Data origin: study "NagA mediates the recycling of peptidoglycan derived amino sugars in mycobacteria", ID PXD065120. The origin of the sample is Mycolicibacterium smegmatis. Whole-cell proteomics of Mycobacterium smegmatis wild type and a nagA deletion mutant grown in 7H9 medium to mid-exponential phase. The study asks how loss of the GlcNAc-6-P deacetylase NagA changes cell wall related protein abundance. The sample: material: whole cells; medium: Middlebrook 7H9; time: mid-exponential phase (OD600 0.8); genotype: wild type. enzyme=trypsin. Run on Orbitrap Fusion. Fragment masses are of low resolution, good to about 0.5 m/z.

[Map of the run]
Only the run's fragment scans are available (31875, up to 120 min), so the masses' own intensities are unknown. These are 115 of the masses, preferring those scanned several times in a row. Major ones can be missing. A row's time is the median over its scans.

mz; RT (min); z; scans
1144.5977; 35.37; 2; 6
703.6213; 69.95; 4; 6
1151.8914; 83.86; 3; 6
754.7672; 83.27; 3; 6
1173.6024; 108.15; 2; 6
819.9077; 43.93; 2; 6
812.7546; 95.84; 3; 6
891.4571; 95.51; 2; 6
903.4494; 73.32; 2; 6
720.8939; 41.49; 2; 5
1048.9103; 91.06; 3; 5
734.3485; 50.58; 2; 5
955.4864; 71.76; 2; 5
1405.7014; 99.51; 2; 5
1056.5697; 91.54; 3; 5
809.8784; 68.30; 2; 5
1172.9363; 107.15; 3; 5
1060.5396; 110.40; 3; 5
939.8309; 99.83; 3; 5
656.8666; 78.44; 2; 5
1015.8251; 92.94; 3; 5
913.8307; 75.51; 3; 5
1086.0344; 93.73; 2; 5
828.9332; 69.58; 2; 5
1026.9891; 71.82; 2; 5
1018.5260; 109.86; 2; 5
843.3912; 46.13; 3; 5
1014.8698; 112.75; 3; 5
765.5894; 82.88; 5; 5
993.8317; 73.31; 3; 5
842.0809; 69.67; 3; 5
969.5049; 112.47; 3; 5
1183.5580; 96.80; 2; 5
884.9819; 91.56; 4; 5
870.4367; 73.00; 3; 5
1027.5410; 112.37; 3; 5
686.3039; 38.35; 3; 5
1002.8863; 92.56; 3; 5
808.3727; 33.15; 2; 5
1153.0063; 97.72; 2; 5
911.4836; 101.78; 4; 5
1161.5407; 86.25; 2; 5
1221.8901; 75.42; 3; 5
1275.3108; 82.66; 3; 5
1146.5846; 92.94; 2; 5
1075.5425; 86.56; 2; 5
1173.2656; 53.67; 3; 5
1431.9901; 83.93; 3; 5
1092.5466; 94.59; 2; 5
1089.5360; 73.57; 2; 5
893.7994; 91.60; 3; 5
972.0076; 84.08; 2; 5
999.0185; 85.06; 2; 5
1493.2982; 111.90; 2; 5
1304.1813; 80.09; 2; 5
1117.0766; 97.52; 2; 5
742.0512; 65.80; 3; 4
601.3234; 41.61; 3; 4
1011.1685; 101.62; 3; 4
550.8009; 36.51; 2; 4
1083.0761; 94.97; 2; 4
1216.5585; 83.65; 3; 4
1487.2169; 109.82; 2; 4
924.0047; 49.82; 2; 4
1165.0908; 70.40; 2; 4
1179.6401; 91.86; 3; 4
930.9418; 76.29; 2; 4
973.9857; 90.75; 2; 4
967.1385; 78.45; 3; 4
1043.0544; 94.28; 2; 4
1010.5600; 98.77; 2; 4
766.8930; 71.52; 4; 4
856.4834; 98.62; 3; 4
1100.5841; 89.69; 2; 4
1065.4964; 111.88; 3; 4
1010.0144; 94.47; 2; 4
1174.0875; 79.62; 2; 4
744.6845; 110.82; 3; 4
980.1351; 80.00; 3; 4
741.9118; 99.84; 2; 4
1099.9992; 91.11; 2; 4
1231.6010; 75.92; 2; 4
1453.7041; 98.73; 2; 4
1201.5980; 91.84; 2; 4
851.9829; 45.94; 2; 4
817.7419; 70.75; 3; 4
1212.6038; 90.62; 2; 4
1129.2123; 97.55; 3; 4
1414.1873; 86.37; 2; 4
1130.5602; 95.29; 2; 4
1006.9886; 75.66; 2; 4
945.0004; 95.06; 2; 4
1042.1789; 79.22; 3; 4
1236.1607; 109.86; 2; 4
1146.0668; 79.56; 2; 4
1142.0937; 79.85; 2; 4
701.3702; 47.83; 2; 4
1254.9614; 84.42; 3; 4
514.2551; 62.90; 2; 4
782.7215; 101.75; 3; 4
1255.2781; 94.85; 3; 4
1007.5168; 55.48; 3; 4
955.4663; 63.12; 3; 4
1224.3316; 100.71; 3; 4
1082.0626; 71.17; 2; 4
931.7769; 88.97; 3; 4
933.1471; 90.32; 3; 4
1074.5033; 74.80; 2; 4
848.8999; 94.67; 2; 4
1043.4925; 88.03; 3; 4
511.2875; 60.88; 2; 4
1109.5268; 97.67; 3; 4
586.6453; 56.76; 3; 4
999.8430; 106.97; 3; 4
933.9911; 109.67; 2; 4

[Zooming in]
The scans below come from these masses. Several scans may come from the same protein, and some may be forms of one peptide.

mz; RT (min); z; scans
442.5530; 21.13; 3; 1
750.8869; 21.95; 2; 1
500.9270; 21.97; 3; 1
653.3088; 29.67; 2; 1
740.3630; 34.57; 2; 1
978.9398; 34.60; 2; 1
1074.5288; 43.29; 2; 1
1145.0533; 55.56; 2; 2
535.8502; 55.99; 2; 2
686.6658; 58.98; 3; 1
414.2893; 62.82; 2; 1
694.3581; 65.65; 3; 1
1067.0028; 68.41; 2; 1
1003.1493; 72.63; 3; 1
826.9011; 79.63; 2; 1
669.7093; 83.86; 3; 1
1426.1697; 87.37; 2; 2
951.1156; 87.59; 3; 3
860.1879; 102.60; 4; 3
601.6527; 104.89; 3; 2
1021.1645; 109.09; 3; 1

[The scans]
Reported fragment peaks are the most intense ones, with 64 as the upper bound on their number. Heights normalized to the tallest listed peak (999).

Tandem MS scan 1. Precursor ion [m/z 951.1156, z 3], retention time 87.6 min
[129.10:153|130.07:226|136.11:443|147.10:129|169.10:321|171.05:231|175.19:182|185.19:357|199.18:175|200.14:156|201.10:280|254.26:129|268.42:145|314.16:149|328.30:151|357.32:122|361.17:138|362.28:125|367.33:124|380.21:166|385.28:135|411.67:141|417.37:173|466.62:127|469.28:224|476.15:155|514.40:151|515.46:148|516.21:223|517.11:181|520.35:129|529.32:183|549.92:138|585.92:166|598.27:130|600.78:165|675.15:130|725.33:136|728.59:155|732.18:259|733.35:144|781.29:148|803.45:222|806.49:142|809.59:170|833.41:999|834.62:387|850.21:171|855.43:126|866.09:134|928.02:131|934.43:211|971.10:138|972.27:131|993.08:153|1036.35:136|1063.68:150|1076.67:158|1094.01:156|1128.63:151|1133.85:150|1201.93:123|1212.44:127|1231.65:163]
Peptide call: SEPAPTYLYGYGGFQSAQTPGYGGGIGR
Chance of being right: 90%
Alternatives: none
Source protein: Prolyl oligopeptidase family protein (MSMEG_0899, A0QQW4)
Fragment ions:
| m/z | ion |
|---|---|
| 175.19 | y1 |
| 516.21 | y6 |
| 833.41 | y9 |
| 417.37 | y9++ |
| 934.43 | y10 |
| 675.15 | y14++ |
| 314.16 | b3 |
| 385.28 | b4 or y4-NH3 |
| 136.11 | imm(Y) |

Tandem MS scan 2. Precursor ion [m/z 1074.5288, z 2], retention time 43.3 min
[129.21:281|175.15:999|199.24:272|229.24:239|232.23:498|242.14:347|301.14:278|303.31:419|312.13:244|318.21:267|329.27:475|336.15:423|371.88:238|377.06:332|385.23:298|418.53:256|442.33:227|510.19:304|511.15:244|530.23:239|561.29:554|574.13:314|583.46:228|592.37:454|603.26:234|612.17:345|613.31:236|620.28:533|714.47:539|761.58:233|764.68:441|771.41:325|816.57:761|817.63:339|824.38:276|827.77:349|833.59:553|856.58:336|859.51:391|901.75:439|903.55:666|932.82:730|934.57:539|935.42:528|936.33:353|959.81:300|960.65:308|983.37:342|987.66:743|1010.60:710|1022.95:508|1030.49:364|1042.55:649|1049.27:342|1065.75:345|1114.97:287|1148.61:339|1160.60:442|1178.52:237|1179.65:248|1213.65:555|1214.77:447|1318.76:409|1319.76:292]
Peptide call: GVQPTHPIAVVNC[Carbamidomethyl]VDEEGAR
Chance of being right: 99%
Alternatives: none
Source protein: N-carbamoyl-L-amino acid hydrolase (MSMEG_1180, A0QRN4)
Fragment ions:
| m/z | ion |
|---|---|
| 175.15 | y1 |
| 303.31 | y3 |
| 561.29 | y5 |
| 1049.27 | y9 |
| 1148.61 | y10 |
| 1318.76 | y12 |
| 833.59 | y15++ |
| 932.82 | y17++ |
| 620.28 | b6 |
| 901.75 | b9 |
| 1213.65 | b12 |
| 229.24 | y2-NH3 |
| 824.38 | y15-H2O++ |
| 603.26 | b6-NH3 |
| 129.21 | a2 |
| 1065.75 | precursor-H2O++ |
| 1214.77 | b12 isotope |
| 1319.76 | y12 isotope |

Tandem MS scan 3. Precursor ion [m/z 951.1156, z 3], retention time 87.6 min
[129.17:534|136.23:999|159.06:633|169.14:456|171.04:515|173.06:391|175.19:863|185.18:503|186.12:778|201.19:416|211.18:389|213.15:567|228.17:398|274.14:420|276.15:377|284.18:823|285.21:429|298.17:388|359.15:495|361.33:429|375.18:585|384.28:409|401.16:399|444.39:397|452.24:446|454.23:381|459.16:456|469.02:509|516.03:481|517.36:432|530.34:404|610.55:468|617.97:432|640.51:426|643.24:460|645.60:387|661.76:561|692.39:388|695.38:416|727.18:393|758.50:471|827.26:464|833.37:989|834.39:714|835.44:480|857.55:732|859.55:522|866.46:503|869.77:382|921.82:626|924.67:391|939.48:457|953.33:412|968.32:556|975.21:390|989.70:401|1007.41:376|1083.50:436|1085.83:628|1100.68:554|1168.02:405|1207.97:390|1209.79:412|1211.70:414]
Peptide call: SEPAPTYLYGYGGFQSAQTPGYGGGIGR
Chance of being right: 90%
Alternatives: none
Source protein: Prolyl oligopeptidase family protein (MSMEG_0899, A0QQW4)
Fragment ions:
| m/z | ion |
|---|---|
| 175.19 | y1 |
| 459.16 | y5 |
| 833.37 | y9 |
| 859.55 | b8 |
| 384.28 | y4-H2O |
| 136.23 | imm(Y) |

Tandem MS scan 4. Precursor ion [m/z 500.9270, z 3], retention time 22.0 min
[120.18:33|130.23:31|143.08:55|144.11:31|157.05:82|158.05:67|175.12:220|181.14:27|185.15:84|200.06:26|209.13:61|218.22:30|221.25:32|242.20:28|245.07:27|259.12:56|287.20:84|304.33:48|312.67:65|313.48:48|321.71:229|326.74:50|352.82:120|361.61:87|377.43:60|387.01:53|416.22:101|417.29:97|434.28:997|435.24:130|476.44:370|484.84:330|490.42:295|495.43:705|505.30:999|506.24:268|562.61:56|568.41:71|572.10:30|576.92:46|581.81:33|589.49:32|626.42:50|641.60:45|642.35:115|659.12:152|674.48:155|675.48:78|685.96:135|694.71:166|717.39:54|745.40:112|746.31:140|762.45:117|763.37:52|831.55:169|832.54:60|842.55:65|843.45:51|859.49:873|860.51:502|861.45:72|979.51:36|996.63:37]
Peptide call: LAFRGEANHAGTTR
Chance of being right: 99%
Alternatives: none
Source protein: N-carbamoyl-L-amino acid hydrolase (MSMEG_1180, A0QRN4)
Fragment ions:
| m/z | ion |
|---|---|
| 175.12 | y1 |
| 434.28 | y4 |
| 505.30 | y5 |
| 642.35 | y6 |
| 321.71 | y6++ |
| 659.12 | y12++ |
| 694.71 | y13++ |
| 185.15 | b2 |
| 674.48 | b6 |
| 745.40 | b7 |
| 859.49 | b8 |
| 996.63 | b9 |
| 259.12 | y2-NH3 |
| 416.22 | y4-H2O |
| 979.51 | b9-NH3 |
| 157.05 | y1-H2O or a2 |
| 120.18 | imm(F) |
| 435.24 | y4 isotope |
| 506.24 | y5 isotope |
| 675.48 | b6 isotope |
| 860.51 | b8 isotope |

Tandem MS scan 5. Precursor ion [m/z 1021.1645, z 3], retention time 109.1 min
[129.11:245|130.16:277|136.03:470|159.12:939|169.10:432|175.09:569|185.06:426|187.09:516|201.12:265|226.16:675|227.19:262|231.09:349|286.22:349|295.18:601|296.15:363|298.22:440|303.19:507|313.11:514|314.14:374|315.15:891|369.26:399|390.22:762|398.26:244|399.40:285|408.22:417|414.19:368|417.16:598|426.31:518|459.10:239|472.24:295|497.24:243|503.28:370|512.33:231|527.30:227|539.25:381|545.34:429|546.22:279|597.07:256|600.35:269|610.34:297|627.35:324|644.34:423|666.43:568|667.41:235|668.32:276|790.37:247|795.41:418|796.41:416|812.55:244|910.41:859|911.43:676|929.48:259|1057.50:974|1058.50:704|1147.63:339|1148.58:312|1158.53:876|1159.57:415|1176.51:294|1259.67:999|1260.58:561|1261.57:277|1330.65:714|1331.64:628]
Peptide call: TEWQVGEVTYPAGSLLATTFDEYLSGAR
Chance of being right: 99%
Alternatives: none
Source protein: Prolyl oligopeptidase family protein (MSMEG_0899, A0QQW4)
Fragment ions:
| m/z | ion |
|---|---|
| 175.09 | y1 |
| 303.19 | y3 |
| 390.22 | y4 |
| 503.28 | y5 |
| 666.43 | y6 |
| 795.41 | y7 |
| 398.26 | y7++ |
| 910.41 | y8 |
| 1057.50 | y9 |
| 1158.53 | y10 |
| 1259.67 | y11 |
| 1330.65 | y12 |
| 231.09 | b2 |
| 417.16 | b3 |
| 545.34 | b4 |
| 644.34 | b5 |
| 929.48 | b8 |
| 527.30 | b4-H2O |
| 1176.51 | b10-NH3 |
| 136.03 | imm(Y) |
| 159.12 | imm(W) |
| 667.41 | y6 isotope |
| 1058.50 | y9 isotope |
| 1159.57 | y10 isotope |
| 1260.58 | y11 isotope |
| 1331.64 | y12 isotope |

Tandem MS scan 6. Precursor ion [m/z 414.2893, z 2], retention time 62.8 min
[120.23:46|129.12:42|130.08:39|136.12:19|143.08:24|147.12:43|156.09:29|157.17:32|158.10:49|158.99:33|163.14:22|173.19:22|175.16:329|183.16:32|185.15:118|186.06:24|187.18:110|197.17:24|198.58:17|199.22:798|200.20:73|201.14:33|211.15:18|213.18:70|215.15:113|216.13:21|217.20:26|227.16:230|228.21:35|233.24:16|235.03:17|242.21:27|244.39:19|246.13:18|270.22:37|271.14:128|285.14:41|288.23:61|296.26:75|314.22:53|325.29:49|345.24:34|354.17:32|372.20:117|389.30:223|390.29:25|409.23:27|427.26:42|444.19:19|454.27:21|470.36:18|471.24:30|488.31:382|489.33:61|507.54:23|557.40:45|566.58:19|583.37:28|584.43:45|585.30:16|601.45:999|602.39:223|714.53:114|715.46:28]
Peptide call: LILVTLR
Chance of being right: 98%
Alternatives: none
Source protein: Prolyl oligopeptidase family protein (MSMEG_0899, A0QQW4)
Fragment ions:
| m/z | ion |
|---|---|
| 175.16 | y1 |
| 288.23 | y2 |
| 389.30 | y3 |
| 488.31 | y4 |
| 601.45 | y5 |
| 714.53 | y6 |
| 227.16 | b2 |
| 157.17 | y1-H2O |
| 158.10 | y1-NH3 |
| 270.22 | y2-H2O |
| 271.14 | y2-NH3 |
| 372.20 | y3-NH3 |
| 470.36 | y4-H2O |
| 583.37 | y5-H2O |
| 584.43 | y5-NH3 |
| 199.22 | a2 |
| 390.29 | y3 isotope |
| 489.33 | y4 isotope |
| 585.30 | y5-NH3 isotope |
| 602.39 | y5 isotope |
| 715.46 | y6 isotope |

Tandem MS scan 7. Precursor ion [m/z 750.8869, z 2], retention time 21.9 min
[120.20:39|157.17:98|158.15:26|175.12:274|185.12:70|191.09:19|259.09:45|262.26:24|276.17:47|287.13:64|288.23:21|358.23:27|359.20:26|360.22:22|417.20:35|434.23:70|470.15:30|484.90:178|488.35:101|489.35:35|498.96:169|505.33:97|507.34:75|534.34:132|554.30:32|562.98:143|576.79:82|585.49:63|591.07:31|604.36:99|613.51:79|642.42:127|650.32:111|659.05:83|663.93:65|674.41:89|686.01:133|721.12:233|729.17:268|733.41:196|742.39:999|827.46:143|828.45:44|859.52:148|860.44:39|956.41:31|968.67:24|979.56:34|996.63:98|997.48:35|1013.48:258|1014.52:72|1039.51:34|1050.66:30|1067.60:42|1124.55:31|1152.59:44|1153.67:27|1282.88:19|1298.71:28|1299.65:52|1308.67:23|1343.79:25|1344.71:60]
The same neutral mass as scan 4, at another charge and at about the same time. The peaks in common include scan 4's b6, b8, b9, y1, y4, y5, y6 and y12++.
Peptide call: LAFRGEANHAGTTR
Chance of being right: 99%
Alternatives: none
Source protein: N-carbamoyl-L-amino acid hydrolase (MSMEG_1180, A0QRN4)
Fragment ions:
| m/z | ion |
|---|---|
| 175.12 | y1 |
| 276.17 | y2 |
| 434.23 | y4 |
| 505.33 | y5 |
| 642.42 | y6 |
| 827.46 | y8 |
| 956.41 | y9 |
| 1013.48 | y10 |
| 507.34 | y10++ |
| 585.49 | y11++ |
| 659.05 | y12++ |
| 185.12 | b2 |
| 488.35 | b4 |
| 674.41 | b6 |
| 859.52 | b8 |
| 996.63 | b9 |
| 1067.60 | b10 |
| 534.34 | b10++ |
| 1124.55 | b11 |
| 562.98 | b11++ |
| 417.20 | y4-NH3 |
| 1152.59 | y11-NH3 |
| 1299.65 | y12-NH3 |
| 979.56 | b9-NH3 |
| 1050.66 | b10-NH3 |
| 604.36 | b12-H2O++ |
| 1308.67 | b13-H2O |
| 157.17 | a2 or y1-H2O |
| 120.20 | imm(F) |
| 489.35 | b4 isotope |
| 828.45 | y8 isotope |
| 860.44 | b8 isotope |
| 997.48 | b9 isotope |
| 1014.52 | y10 isotope |
| 1153.67 | y11-NH3 isotope |

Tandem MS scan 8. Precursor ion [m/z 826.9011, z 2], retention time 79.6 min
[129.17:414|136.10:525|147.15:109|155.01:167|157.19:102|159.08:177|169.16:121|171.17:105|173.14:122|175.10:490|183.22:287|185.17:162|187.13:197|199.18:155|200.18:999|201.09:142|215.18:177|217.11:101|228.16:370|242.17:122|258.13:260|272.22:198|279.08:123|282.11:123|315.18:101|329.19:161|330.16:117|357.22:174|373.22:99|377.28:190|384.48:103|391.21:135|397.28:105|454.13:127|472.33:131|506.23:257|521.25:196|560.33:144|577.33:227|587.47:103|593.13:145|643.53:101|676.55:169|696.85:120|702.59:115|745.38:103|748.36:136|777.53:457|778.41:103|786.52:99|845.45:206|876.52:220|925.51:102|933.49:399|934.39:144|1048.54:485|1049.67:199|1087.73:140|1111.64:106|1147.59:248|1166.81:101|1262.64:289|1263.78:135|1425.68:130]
Peptide call: NLYDVDGVTVAEAMR
Chance of being right: 99%
Alternatives: none
Source protein: N-carbamoyl-L-amino acid hydrolase (MSMEG_1180, A0QRN4)
Fragment ions:
| m/z | ion |
|---|---|
| 175.10 | y1 |
| 377.28 | y3 |
| 577.33 | y5 |
| 777.53 | y7 |
| 876.52 | y8 |
| 933.49 | y9 |
| 1048.54 | y10 |
| 1262.64 | y12 |
| 1425.68 | y13 |
| 228.16 | b2 |
| 391.21 | b3 |
| 157.19 | y1-H2O |
| 560.33 | y5-NH3 |
| 373.22 | b3-H2O |
| 200.18 | a2 |
| 506.23 | y4 or b4 |
| 1147.59 | y11 or b11 |
| 136.10 | imm(Y) |
| 778.41 | y7 isotope |
| 934.39 | y9 isotope |
| 1049.67 | y10 isotope |
| 1263.78 | y12 isotope |

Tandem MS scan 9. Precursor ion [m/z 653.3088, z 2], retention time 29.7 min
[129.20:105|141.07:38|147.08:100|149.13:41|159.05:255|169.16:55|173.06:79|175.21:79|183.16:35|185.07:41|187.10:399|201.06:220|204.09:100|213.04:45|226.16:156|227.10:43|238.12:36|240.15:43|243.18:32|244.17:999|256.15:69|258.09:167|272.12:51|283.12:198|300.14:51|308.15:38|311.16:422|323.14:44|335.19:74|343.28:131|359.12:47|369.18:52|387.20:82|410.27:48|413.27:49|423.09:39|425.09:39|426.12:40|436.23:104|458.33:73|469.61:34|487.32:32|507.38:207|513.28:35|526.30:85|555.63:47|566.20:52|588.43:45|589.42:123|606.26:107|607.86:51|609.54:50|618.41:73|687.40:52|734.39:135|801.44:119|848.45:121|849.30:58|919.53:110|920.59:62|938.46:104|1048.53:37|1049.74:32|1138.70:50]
Peptide call: DAAEANGAVATMGK
Chance of being right: 99%
Alternatives: none
Source protein: N-carbamoyl-L-amino acid hydrolase (MSMEG_1180, A0QRN4)
Fragment ions:
| m/z | ion |
|---|---|
| 147.08 | y1 |
| 204.09 | y2 |
| 335.19 | y3 |
| 436.23 | y4 |
| 507.38 | y5 |
| 606.26 | y6 |
| 734.39 | y8 |
| 848.45 | y9 |
| 919.53 | y10 |
| 1048.53 | y11 |
| 187.10 | b2 |
| 258.09 | b3 |
| 387.20 | b4 |
| 458.33 | b5 |
| 129.20 | y1-H2O |
| 169.16 | b2-H2O |
| 240.15 | b3-H2O |
| 369.18 | b4-H2O |
| 159.05 | a2 |
| 359.12 | a4 |
| 849.30 | y9 isotope |
| 920.59 | y10 isotope |

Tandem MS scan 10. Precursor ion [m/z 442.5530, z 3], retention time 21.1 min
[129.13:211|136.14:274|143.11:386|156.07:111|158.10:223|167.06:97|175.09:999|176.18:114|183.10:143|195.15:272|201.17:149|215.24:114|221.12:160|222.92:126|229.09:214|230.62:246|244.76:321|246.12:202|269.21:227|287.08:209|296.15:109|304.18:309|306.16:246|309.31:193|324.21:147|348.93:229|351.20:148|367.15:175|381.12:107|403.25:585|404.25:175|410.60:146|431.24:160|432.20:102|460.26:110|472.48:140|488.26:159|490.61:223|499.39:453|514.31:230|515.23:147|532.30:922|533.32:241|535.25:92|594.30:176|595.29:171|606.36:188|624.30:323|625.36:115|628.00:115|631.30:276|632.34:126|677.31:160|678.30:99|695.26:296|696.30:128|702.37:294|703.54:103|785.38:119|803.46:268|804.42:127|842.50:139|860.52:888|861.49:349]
Peptide call: AAGEHGTAVEVER
Chance of being right: 99%
Alternatives: none
Source protein: N-carbamoyl-L-amino acid hydrolase (MSMEG_1180, A0QRN4)
Fragment ions:
| m/z | ion |
|---|---|
| 175.09 | y1 |
| 304.18 | y2 |
| 403.25 | y3 |
| 532.30 | y4 |
| 631.30 | y5 |
| 702.37 | y6 |
| 803.46 | y7 |
| 860.52 | y8 |
| 499.39 | y9++ |
| 628.00 | y12++ |
| 143.11 | b2 |
| 624.30 | b7 |
| 695.26 | b8 |
| 158.10 | y1-NH3 |
| 514.31 | y4-H2O |
| 677.31 | b8-H2O |
| 404.25 | y3 isotope |
| 533.32 | y4 isotope |
| 625.36 | b7 isotope |
| 632.34 | y5 isotope |
| 696.30 | b8 isotope |
| 703.54 | y6 isotope |
| 804.42 | y7 isotope |
| 861.49 | y8 isotope |

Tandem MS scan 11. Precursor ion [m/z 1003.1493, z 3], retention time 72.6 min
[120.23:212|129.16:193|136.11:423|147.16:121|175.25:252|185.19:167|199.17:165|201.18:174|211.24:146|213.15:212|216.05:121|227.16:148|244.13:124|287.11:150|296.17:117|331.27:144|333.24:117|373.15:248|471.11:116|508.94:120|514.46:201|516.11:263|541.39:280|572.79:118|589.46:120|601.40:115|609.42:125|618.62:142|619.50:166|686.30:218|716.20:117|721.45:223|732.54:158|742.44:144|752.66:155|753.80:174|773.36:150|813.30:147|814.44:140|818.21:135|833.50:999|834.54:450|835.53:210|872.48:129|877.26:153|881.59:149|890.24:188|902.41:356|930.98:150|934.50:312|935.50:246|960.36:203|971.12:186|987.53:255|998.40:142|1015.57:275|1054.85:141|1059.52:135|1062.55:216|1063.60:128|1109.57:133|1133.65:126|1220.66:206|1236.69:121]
Relative to scan 1, the neutral mass is about 156.10 Da heavier. The peaks in common include scan 1's y1, y9 and y10.
Peptide call: RSEPAPTYLYGYGGFQSAQTPGYGGGIGR
Chance of being right: 99%
Alternatives: none
Source protein: Prolyl oligopeptidase family protein (MSMEG_0899, A0QQW4)
Fragment ions:
| m/z | ion |
|---|---|
| 175.25 | y1 |
| 833.50 | y9 |
| 934.50 | y10 |
| 1062.55 | y11 |
| 1133.65 | y12 |
| 1220.66 | y13 |
| 244.13 | b2 |
| 373.15 | b3 |
| 541.39 | b5 |
| 902.41 | b8 |
| 1015.57 | b9 |
| 618.62 | b11++ |
| 721.45 | b7-H2O |
| 129.16 | a1 |
| 120.23 | imm(F) |
| 136.11 | imm(Y) |
| 834.54 | y9 isotope |
| 1063.60 | y11 isotope |

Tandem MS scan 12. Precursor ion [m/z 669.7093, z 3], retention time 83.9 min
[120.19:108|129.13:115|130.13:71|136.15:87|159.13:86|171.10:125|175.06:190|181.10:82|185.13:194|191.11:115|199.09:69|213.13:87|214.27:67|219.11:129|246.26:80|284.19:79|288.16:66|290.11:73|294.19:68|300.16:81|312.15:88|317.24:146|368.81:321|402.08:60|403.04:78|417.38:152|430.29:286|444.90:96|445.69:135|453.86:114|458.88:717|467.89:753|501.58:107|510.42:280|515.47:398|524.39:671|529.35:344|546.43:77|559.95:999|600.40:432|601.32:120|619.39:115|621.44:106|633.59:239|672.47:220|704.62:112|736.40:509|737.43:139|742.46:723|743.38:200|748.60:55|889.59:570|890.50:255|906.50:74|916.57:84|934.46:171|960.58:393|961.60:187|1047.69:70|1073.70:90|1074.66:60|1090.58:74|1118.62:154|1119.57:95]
Peptide call: LVDRHDPTLAFAAAVLAAR
Chance of being right: 99%
Alternatives: none
Source protein: N-carbamoyl-L-amino acid hydrolase (MSMEG_1180, A0QRN4)
Fragment ions:
| m/z | ion |
|---|---|
| 175.06 | y1 |
| 246.26 | y2 |
| 317.24 | y3 |
| 159.13 | y3++ |
| 430.29 | y4 |
| 529.35 | y5 |
| 600.40 | y6 |
| 742.46 | y8 |
| 889.59 | y9 |
| 445.69 | y9++ |
| 960.58 | y10 |
| 1073.70 | y11 |
| 213.13 | b2 |
| 621.44 | b5 |
| 736.40 | b6 |
| 368.81 | b6++ |
| 417.38 | b7++ |
| 934.46 | b8 |
| 467.89 | b8++ |
| 1047.69 | b9 |
| 524.39 | b9++ |
| 1118.62 | b10 |
| 559.95 | b10++ |
| 633.59 | b11++ |
| 704.62 | b13++ |
| 515.47 | b9-H2O++ |
| 185.13 | a2 |
| 906.50 | a8 |
| 1090.58 | a10 |
| 300.16 | a3 or y3-NH3 |
| 120.19 | imm(F) |
| 601.32 | y6 isotope |
| 737.43 | b6 isotope |
| 743.38 | y8 isotope |
| 890.50 | y9 isotope |
| 961.60 | y10 isotope |
| 1074.66 | y11 isotope |
| 1119.57 | b10 isotope |

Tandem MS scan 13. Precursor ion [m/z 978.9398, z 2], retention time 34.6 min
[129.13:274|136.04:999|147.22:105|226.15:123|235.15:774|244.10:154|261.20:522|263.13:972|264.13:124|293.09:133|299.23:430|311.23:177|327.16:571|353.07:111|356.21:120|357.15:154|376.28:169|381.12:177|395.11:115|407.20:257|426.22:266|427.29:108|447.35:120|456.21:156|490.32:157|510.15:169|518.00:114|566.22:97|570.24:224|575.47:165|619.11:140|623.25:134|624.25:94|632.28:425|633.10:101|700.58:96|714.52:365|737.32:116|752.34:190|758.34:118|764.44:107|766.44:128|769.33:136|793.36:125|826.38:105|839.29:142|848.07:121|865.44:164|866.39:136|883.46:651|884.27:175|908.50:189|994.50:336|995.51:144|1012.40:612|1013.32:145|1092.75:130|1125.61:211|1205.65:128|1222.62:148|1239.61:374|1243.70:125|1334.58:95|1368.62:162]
Peptide call: VYYYENIEGGHGGAADNK
Chance of being right: 99%
Alternatives: none
Source protein: Prolyl oligopeptidase family protein (MSMEG_0899, A0QQW4)
Fragment ions:
| m/z | ion |
|---|---|
| 147.22 | y1 |
| 261.20 | y2 |
| 376.28 | y3 |
| 447.35 | y4 |
| 632.28 | y7 |
| 769.33 | y8 |
| 826.38 | y9 |
| 883.46 | y10 |
| 1012.40 | y11 |
| 1125.61 | y12 |
| 1239.61 | y13 |
| 1368.62 | y14 |
| 766.44 | y15++ |
| 848.07 | y16++ |
| 263.13 | b2 |
| 426.22 | b3 |
| 129.13 | y1-H2O |
| 752.34 | y8-NH3 |
| 865.44 | y10-H2O |
| 1222.62 | y13-NH3 |
| 235.15 | a2 |
| 136.04 | imm(Y) |
| 633.10 | y7 isotope |
| 884.27 | y10 isotope |
| 1013.32 | y11 isotope |

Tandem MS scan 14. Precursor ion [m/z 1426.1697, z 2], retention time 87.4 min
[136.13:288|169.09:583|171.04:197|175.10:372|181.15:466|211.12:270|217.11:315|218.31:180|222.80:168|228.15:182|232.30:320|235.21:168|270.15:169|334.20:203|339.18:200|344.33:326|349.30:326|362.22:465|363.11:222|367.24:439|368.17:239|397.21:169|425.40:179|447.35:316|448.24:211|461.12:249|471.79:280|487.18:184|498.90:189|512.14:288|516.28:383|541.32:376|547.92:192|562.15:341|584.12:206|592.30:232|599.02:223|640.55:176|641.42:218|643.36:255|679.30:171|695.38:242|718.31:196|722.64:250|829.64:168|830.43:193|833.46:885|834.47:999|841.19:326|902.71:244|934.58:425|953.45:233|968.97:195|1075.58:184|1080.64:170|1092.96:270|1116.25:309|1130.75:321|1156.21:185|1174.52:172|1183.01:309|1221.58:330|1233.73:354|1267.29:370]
Same neutral mass as scan 1, at another charge and at about the same time. Recurring here: that scan's y1, y6, y9 and y10.
Peptide call: SEPAPTYLYGYGGFQSAQTPGYGGGIGR
Chance of being right: 90%
Alternatives: none
Source protein: Prolyl oligopeptidase family protein (MSMEG_0899, A0QQW4)
Fragment ions:
| m/z | ion |
|---|---|
| 175.10 | y1 |
| 232.30 | y2 |
| 516.28 | y6 |
| 679.30 | y7 |
| 833.46 | y9 |
| 934.58 | y10 |
| 217.11 | b2 |
| 367.24 | b4-H2O |
| 718.31 | a7 or y8-H2O |
| 136.13 | imm(Y) |

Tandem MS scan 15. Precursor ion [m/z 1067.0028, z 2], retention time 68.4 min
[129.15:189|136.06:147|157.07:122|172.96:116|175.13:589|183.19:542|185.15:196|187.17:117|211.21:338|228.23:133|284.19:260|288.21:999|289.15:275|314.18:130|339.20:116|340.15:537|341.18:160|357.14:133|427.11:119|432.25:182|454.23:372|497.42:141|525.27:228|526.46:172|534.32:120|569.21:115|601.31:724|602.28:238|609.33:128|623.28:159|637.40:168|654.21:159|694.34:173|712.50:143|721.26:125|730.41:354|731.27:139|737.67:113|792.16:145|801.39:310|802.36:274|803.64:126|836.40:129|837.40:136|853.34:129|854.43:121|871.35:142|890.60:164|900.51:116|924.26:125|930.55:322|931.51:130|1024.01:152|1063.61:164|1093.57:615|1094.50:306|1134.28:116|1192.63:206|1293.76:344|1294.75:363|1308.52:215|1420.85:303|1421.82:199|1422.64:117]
Peptide call: GEPLENAETVYEAEPTDIR
Chance of being right: 99%
Alternatives: none
Source protein: Prolyl oligopeptidase family protein (MSMEG_0899, A0QQW4)
Fragment ions:
| m/z | ion |
|---|---|
| 175.13 | y1 |
| 288.21 | y2 |
| 601.31 | y5 |
| 730.41 | y6 |
| 801.39 | y7 |
| 930.55 | y8 |
| 1093.57 | y9 |
| 1192.63 | y10 |
| 1293.76 | y11 |
| 187.17 | b2 |
| 284.19 | b3 |
| 157.07 | y1-H2O |
| 623.28 | b6-NH3 |
| 694.34 | b7-NH3 |
| 136.06 | imm(Y) |
| 602.28 | y5 isotope |
| 731.27 | y6 isotope |
| 931.51 | y8 isotope |
| 1094.50 | y9 isotope |

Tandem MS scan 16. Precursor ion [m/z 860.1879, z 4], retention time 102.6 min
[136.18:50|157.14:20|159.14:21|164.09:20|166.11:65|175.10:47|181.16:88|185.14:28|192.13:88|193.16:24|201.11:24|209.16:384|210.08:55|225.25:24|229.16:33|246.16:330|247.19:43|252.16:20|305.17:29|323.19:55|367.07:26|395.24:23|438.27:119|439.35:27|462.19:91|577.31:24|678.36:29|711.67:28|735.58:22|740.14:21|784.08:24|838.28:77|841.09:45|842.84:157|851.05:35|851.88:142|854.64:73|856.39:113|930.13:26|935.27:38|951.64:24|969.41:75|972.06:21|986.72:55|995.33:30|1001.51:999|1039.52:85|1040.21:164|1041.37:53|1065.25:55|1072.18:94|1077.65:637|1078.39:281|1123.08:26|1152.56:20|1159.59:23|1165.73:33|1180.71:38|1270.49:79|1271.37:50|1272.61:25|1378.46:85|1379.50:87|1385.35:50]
Peptide call: AHNDPTLEALGGERFETIRGELLEVLDTDAR
Chance of being right: 99%
Alternatives: none
Source protein: Prolyl oligopeptidase family protein (MSMEG_0899, A0QQW4)
Fragment ions:
| m/z | ion |
|---|---|
| 175.10 | y1 |
| 246.16 | y2 |
| 462.19 | y4 |
| 577.31 | y5 |
| 395.24 | y7++ |
| 851.05 | y15++ |
| 1039.52 | y28+++ |
| 1077.65 | y29+++ |
| 209.16 | b2 |
| 323.19 | b3 |
| 438.27 | b4 |
| 157.14 | y1-H2O |
| 229.16 | y2-NH3 |
| 192.13 | b2-NH3 |
| 305.17 | b3-H2O |
| 1159.59 | b12-NH3 |
| 181.16 | a2 or y3++ |
| 439.35 | b4 isotope |

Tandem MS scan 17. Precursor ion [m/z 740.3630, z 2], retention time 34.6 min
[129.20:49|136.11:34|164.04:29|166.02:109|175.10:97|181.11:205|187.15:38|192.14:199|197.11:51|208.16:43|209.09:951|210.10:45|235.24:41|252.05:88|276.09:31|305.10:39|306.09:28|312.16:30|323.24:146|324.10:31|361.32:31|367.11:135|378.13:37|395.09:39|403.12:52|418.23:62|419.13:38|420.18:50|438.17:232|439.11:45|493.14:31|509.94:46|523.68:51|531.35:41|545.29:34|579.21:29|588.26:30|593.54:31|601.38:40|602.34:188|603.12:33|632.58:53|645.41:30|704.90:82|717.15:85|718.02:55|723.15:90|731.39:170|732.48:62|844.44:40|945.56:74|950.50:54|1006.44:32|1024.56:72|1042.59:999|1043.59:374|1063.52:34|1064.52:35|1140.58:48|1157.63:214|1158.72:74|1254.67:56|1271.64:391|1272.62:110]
Compared with scan 16, the neutral mass is about 1958.01 Da lighter. The peaks in common include that scan's b2, b3, b4 and y1.
Peptide call: AHNDPTLEALGGER
Chance of being right: 99%
Alternatives: none
Source protein: Prolyl oligopeptidase family protein (MSMEG_0899, A0QQW4)
Fragment ions:
| m/z | ion |
|---|---|
| 175.10 | y1 |
| 361.32 | y3 |
| 418.23 | y4 |
| 531.35 | y5 |
| 602.34 | y6 |
| 844.44 | y8 |
| 945.56 | y9 |
| 1042.59 | y10 |
| 1157.63 | y11 |
| 1271.64 | y12 |
| 704.90 | y13++ |
| 209.09 | b2 |
| 323.24 | b3 |
| 438.17 | b4 |
| 1024.56 | y10-H2O |
| 1140.58 | y11-NH3 |
| 1254.67 | y12-NH3 |
| 192.14 | b2-NH3 |
| 305.10 | b3-H2O |
| 420.18 | b4-H2O |
| 181.11 | a2 |
| 439.11 | b4 isotope |
| 1043.59 | y10 isotope |
| 1272.62 | y12 isotope |

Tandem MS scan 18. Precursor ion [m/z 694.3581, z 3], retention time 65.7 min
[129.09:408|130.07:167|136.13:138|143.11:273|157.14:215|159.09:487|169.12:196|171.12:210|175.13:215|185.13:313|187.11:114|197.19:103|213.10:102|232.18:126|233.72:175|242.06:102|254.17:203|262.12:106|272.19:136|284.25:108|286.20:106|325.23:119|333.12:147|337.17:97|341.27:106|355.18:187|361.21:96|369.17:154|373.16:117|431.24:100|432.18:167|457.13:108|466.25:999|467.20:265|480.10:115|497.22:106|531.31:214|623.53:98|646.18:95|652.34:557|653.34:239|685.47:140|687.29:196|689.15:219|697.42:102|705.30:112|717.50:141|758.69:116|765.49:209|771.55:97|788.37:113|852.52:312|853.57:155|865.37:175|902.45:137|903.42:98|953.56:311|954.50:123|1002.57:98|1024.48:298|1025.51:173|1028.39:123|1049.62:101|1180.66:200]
Peptide call: GLTTM[Oxidation]NAPVGVATSIWPHGR
Chance of being right: 99%
Alternatives: none
Source protein: N-carbamoyl-L-amino acid hydrolase (MSMEG_1180, A0QRN4)
Fragment ions:
| m/z | ion |
|---|---|
| 175.13 | y1 |
| 232.18 | y2 |
| 369.17 | y3 |
| 185.13 | y3++ |
| 466.25 | y4 |
| 233.72 | y4++ |
| 652.34 | y5 |
| 765.49 | y6 |
| 852.52 | y7 |
| 953.56 | y8 |
| 1024.48 | y9 |
| 1180.66 | y11 |
| 689.15 | y13++ |
| 171.12 | b2 |
| 272.19 | b3 |
| 373.16 | b4 |
| 705.30 | b7 |
| 480.10 | b10++ |
| 157.14 | y1-H2O |
| 254.17 | b3-H2O |
| 355.18 | b4-H2O |
| 687.29 | b7-H2O |
| 143.11 | a2 |
| 159.09 | imm(W) |
| 467.20 | y4 isotope |
| 653.34 | y5 isotope |
| 853.57 | y7 isotope |
| 954.50 | y8 isotope |
| 1025.51 | y9 isotope |

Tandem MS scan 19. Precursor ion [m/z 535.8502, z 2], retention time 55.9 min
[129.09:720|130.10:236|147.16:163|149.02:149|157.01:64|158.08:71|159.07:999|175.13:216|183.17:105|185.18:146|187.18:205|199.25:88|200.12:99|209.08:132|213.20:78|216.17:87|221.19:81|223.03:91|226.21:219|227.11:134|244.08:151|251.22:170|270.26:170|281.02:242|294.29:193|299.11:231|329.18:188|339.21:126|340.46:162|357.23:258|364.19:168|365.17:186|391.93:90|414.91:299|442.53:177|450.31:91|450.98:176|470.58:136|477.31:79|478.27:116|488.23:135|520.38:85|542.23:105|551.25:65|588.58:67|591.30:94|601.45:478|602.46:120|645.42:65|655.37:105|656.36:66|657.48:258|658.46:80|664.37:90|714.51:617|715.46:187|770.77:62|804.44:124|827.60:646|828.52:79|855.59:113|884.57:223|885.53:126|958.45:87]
Compared with scan 6, the neutral mass is about 243.12 Da heavier. Shared peaks include that scan's y1, y4, y5 and y6.
Peptide call: DKLILVTLR
Chance of being right: 99%
Alternatives: none
Source protein: Prolyl oligopeptidase family protein (MSMEG_0899, A0QQW4)
Fragment ions:
| m/z | ion |
|---|---|
| 175.13 | y1 |
| 488.23 | y4 |
| 601.45 | y5 |
| 714.51 | y6 |
| 827.60 | y7 |
| 244.08 | b2 |
| 357.23 | b3 |
| 157.01 | y1-H2O |
| 158.08 | y1-NH3 |
| 270.26 | y2-H2O |
| 226.21 | b2-H2O |
| 339.21 | b3-H2O |
| 664.37 | b6-H2O |
| 216.17 | a2 |
| 329.18 | a3 |
| 602.46 | y5 isotope |
| 715.46 | y6 isotope |
| 828.52 | y7 isotope |

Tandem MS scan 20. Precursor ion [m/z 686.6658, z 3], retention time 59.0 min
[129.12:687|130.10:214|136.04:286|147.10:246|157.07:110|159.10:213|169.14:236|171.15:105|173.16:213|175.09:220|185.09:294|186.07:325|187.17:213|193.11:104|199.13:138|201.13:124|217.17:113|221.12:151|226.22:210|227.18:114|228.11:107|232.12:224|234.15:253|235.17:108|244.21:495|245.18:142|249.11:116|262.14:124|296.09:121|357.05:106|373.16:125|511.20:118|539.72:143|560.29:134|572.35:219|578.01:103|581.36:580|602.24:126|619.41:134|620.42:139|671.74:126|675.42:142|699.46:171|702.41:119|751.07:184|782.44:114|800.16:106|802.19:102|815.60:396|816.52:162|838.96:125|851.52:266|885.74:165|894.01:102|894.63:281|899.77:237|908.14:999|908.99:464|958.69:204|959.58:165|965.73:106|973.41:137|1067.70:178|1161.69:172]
Peptide call: RGEYLYNFWRDEANPK
Chance of being right: 90%
Alternatives: none
Source protein: Prolyl oligopeptidase family protein (MSMEG_0899, A0QQW4)
Fragment ions:
| m/z | ion |
|---|---|
| 147.10 | y1 |
| 244.21 | y2 |
| 581.36 | y9++ |
| 619.41 | b5 |
| 782.44 | b6 |
| 751.07 | b11++ |
| 815.60 | b12++ |
| 908.14 | b14++ |
| 226.22 | y2-H2O |
| 602.24 | b5-NH3 |
| 186.07 | a2 |
| 129.12 | a1 or y1-H2O |
| 136.04 | imm(Y) |
| 159.10 | imm(W) |

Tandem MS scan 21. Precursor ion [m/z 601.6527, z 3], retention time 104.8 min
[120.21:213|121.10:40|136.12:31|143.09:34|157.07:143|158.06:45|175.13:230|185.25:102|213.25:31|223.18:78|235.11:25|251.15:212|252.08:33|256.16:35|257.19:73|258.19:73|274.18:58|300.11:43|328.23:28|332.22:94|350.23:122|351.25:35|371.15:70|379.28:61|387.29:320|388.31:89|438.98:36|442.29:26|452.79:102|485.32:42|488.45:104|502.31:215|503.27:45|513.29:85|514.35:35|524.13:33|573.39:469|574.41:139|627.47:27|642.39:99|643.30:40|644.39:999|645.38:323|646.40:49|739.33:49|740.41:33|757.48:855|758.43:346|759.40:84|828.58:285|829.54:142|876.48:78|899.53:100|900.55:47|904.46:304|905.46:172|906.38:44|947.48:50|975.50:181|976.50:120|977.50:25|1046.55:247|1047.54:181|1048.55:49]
Peptide call: HLVYEDFAAIAADLVR
Chance of being right: 99%
Alternatives: none
Source protein: Prolyl oligopeptidase family protein (MSMEG_0899, A0QQW4)
Fragment ions:
| m/z | ion |
|---|---|
| 175.13 | y1 |
| 274.18 | y2 |
| 387.29 | y3 |
| 502.31 | y4 |
| 573.39 | y5 |
| 644.39 | y6 |
| 757.48 | y7 |
| 828.58 | y8 |
| 899.53 | y9 |
| 251.15 | b2 |
| 350.23 | b3 |
| 513.29 | b4 |
| 642.39 | b5 |
| 904.46 | b7 |
| 452.79 | b7++ |
| 975.50 | b8 |
| 488.45 | b8++ |
| 157.07 | y1-H2O |
| 256.16 | y2-H2O |
| 332.22 | b3-H2O |
| 739.33 | b6-H2O |
| 223.18 | a2 |
| 876.48 | a7 |
| 1046.55 | b9 or y10 |
| 120.21 | imm(F) |
| 136.12 | imm(Y) |
| 351.25 | b3 isotope |
| 388.31 | y3 isotope |
| 503.27 | y4 isotope |
| 514.35 | b4 isotope |
| 574.41 | y5 isotope |
| 643.30 | b5 isotope |
| 645.38 | y6 isotope |
| 758.43 | y7 isotope |
| 829.54 | y8 isotope |
| 900.55 | y9 isotope |
| 905.46 | b7 isotope |
| 976.50 | b8 isotope |

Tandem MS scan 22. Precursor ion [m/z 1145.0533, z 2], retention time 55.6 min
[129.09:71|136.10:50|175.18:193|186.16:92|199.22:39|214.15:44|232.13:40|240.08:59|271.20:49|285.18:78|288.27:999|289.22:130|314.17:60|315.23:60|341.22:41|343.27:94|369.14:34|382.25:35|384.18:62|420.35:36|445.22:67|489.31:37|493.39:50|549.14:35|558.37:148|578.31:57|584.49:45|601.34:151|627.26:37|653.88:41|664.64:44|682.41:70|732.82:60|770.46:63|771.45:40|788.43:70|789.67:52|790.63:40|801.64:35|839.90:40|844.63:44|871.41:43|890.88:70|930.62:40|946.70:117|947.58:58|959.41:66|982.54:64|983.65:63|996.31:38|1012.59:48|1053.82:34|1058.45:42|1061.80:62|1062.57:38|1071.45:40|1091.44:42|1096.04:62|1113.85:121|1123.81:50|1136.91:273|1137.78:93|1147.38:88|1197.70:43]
Against scan 15, the neutral mass is about 156.10 Da heavier. The peaks in common include scan 15's y1, y2, y5 and y8. Shifted by that mass: scan 15's b2 to 343.27 (b3 here).
Peptide call: RGEPLENAETVYEAEPTDIR
Chance of being right: 99%
Alternatives: none
Source protein: Prolyl oligopeptidase family protein (MSMEG_0899, A0QQW4)
Fragment ions:
| m/z | ion |
|---|---|
| 175.18 | y1 |
| 288.27 | y2 |
| 601.34 | y5 |
| 930.62 | y8 |
| 214.15 | b2 |
| 343.27 | b3 |
| 682.41 | b6 |
| 271.20 | y2-NH3 |
| 129.09 | a1 |
| 186.16 | a2 |
| 1136.91 | precursor-NH3++ |
| 136.10 | imm(Y) |

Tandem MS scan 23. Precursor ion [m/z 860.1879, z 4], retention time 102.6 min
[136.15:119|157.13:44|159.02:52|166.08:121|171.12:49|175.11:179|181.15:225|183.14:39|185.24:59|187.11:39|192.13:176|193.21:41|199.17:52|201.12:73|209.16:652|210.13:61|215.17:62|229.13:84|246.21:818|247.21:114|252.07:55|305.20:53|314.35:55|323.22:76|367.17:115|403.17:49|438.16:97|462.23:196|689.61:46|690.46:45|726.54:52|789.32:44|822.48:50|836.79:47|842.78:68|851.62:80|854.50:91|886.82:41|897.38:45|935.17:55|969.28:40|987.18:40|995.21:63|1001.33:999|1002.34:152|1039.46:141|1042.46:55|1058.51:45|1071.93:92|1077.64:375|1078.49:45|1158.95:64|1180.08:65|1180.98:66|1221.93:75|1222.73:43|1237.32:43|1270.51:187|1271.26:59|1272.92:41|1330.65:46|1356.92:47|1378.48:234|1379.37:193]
The same precursor as scan 16 and at about the same time. The peaks in common include scan 16's b2, b3, b4, y1, y2, y4, y28+++ and y29+++.
Peptide call: AHNDPTLEALGGERFETIRGELLEVLDTDAR
Chance of being right: 90%
Alternatives: none
Source protein: Prolyl oligopeptidase family protein (MSMEG_0899, A0QQW4)
Fragment ions:
| m/z | ion |
|---|---|
| 175.11 | y1 |
| 246.21 | y2 |
| 462.23 | y4 |
| 789.32 | y7 |
| 1330.65 | y12 |
| 854.50 | y23+++ |
| 1001.33 | y27+++ |
| 1039.46 | y28+++ |
| 1077.64 | y29+++ |
| 209.16 | b2 |
| 323.22 | b3 |
| 438.16 | b4 |
| 157.13 | y1-H2O |
| 229.13 | y2-NH3 |
| 192.13 | b2-NH3 |
| 305.20 | b3-H2O |
| 181.15 | a2 or y3++ |

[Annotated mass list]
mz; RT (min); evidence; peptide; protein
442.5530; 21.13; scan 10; AAGEHGTAVEVER; N-carbamoyl-L-amino acid hydrolase (A0QRN4)
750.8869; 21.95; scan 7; LAFRGEANHAGTTR; N-carbamoyl-L-amino acid hydrolase (A0QRN4)
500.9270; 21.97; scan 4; LAFRGEANHAGTTR; N-carbamoyl-L-amino acid hydrolase (A0QRN4)
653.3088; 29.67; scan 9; DAAEANGAVATMGK; N-carbamoyl-L-amino acid hydrolase (A0QRN4)
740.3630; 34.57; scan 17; AHNDPTLEALGGER; Prolyl oligopeptidase family protein (A0QQW4)
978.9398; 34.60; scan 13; VYYYENIEGGHGGAADNK; Prolyl oligopeptidase family protein (A0QQW4)
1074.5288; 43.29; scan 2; GVQPTHPIAVVNC[Carbamidomethyl]VDEEGAR; N-carbamoyl-L-amino acid hydrolase (A0QRN4)
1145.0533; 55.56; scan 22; RGEPLENAETVYEAEPTDIR; Prolyl oligopeptidase family protein (A0QQW4)
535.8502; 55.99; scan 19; DKLILVTLR; Prolyl oligopeptidase family protein (A0QQW4)
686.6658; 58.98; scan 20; RGEYLYNFWRDEANPK; Prolyl oligopeptidase family protein (A0QQW4)
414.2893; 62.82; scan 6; LILVTLR; Prolyl oligopeptidase family protein (A0QQW4)
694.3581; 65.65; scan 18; GLTTM[Oxidation]NAPVGVATSIWPHGR; N-carbamoyl-L-amino acid hydrolase (A0QRN4)
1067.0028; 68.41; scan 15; GEPLENAETVYEAEPTDIR; Prolyl oligopeptidase family protein (A0QQW4)
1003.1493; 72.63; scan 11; RSEPAPTYLYGYGGFQSAQTPGYGGGIGR; Prolyl oligopeptidase family protein (A0QQW4)
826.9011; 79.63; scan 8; NLYDVDGVTVAEAMR; N-carbamoyl-L-amino acid hydrolase (A0QRN4)
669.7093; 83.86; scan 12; LVDRHDPTLAFAAAVLAAR; N-carbamoyl-L-amino acid hydrolase (A0QRN4)
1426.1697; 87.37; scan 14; SEPAPTYLYGYGGFQSAQTPGYGGGIGR; Prolyl oligopeptidase family protein (A0QQW4)
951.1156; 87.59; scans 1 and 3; SEPAPTYLYGYGGFQSAQTPGYGGGIGR; Prolyl oligopeptidase family protein (A0QQW4)
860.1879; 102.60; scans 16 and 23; AHNDPTLEALGGERFETIRGELLEVLDTDAR; Prolyl oligopeptidase family protein (A0QQW4)
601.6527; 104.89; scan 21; HLVYEDFAAIAADLVR; Prolyl oligopeptidase family protein (A0QQW4)
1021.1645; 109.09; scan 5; TEWQVGEVTYPAGSLLATTFDEYLSGAR; Prolyl oligopeptidase family protein (A0QQW4)

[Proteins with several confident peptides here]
- Scans 1, 3, 5, 6, 11, 13, 14, 15, 16, 17, 19, 20, 21, 22 and 23: 12 peptides of Prolyl oligopeptidase family protein (MSMEG_0899, A0QQW4). These scans cover residues 26-56, 63-78, 199-218, 277-304, 326-334, 434-462, 496-511 and 631-648 of its 671 residues.
- Scans 2, 4, 7, 8, 9, 10, 12 and 18: 7 peptides of N-carbamoyl-L-amino acid hydrolase (MSMEG_1180, A0QRN4). These scans cover residues 109-128, 150-164, 196-215, 218-264 and 307-319 of its 404 residues.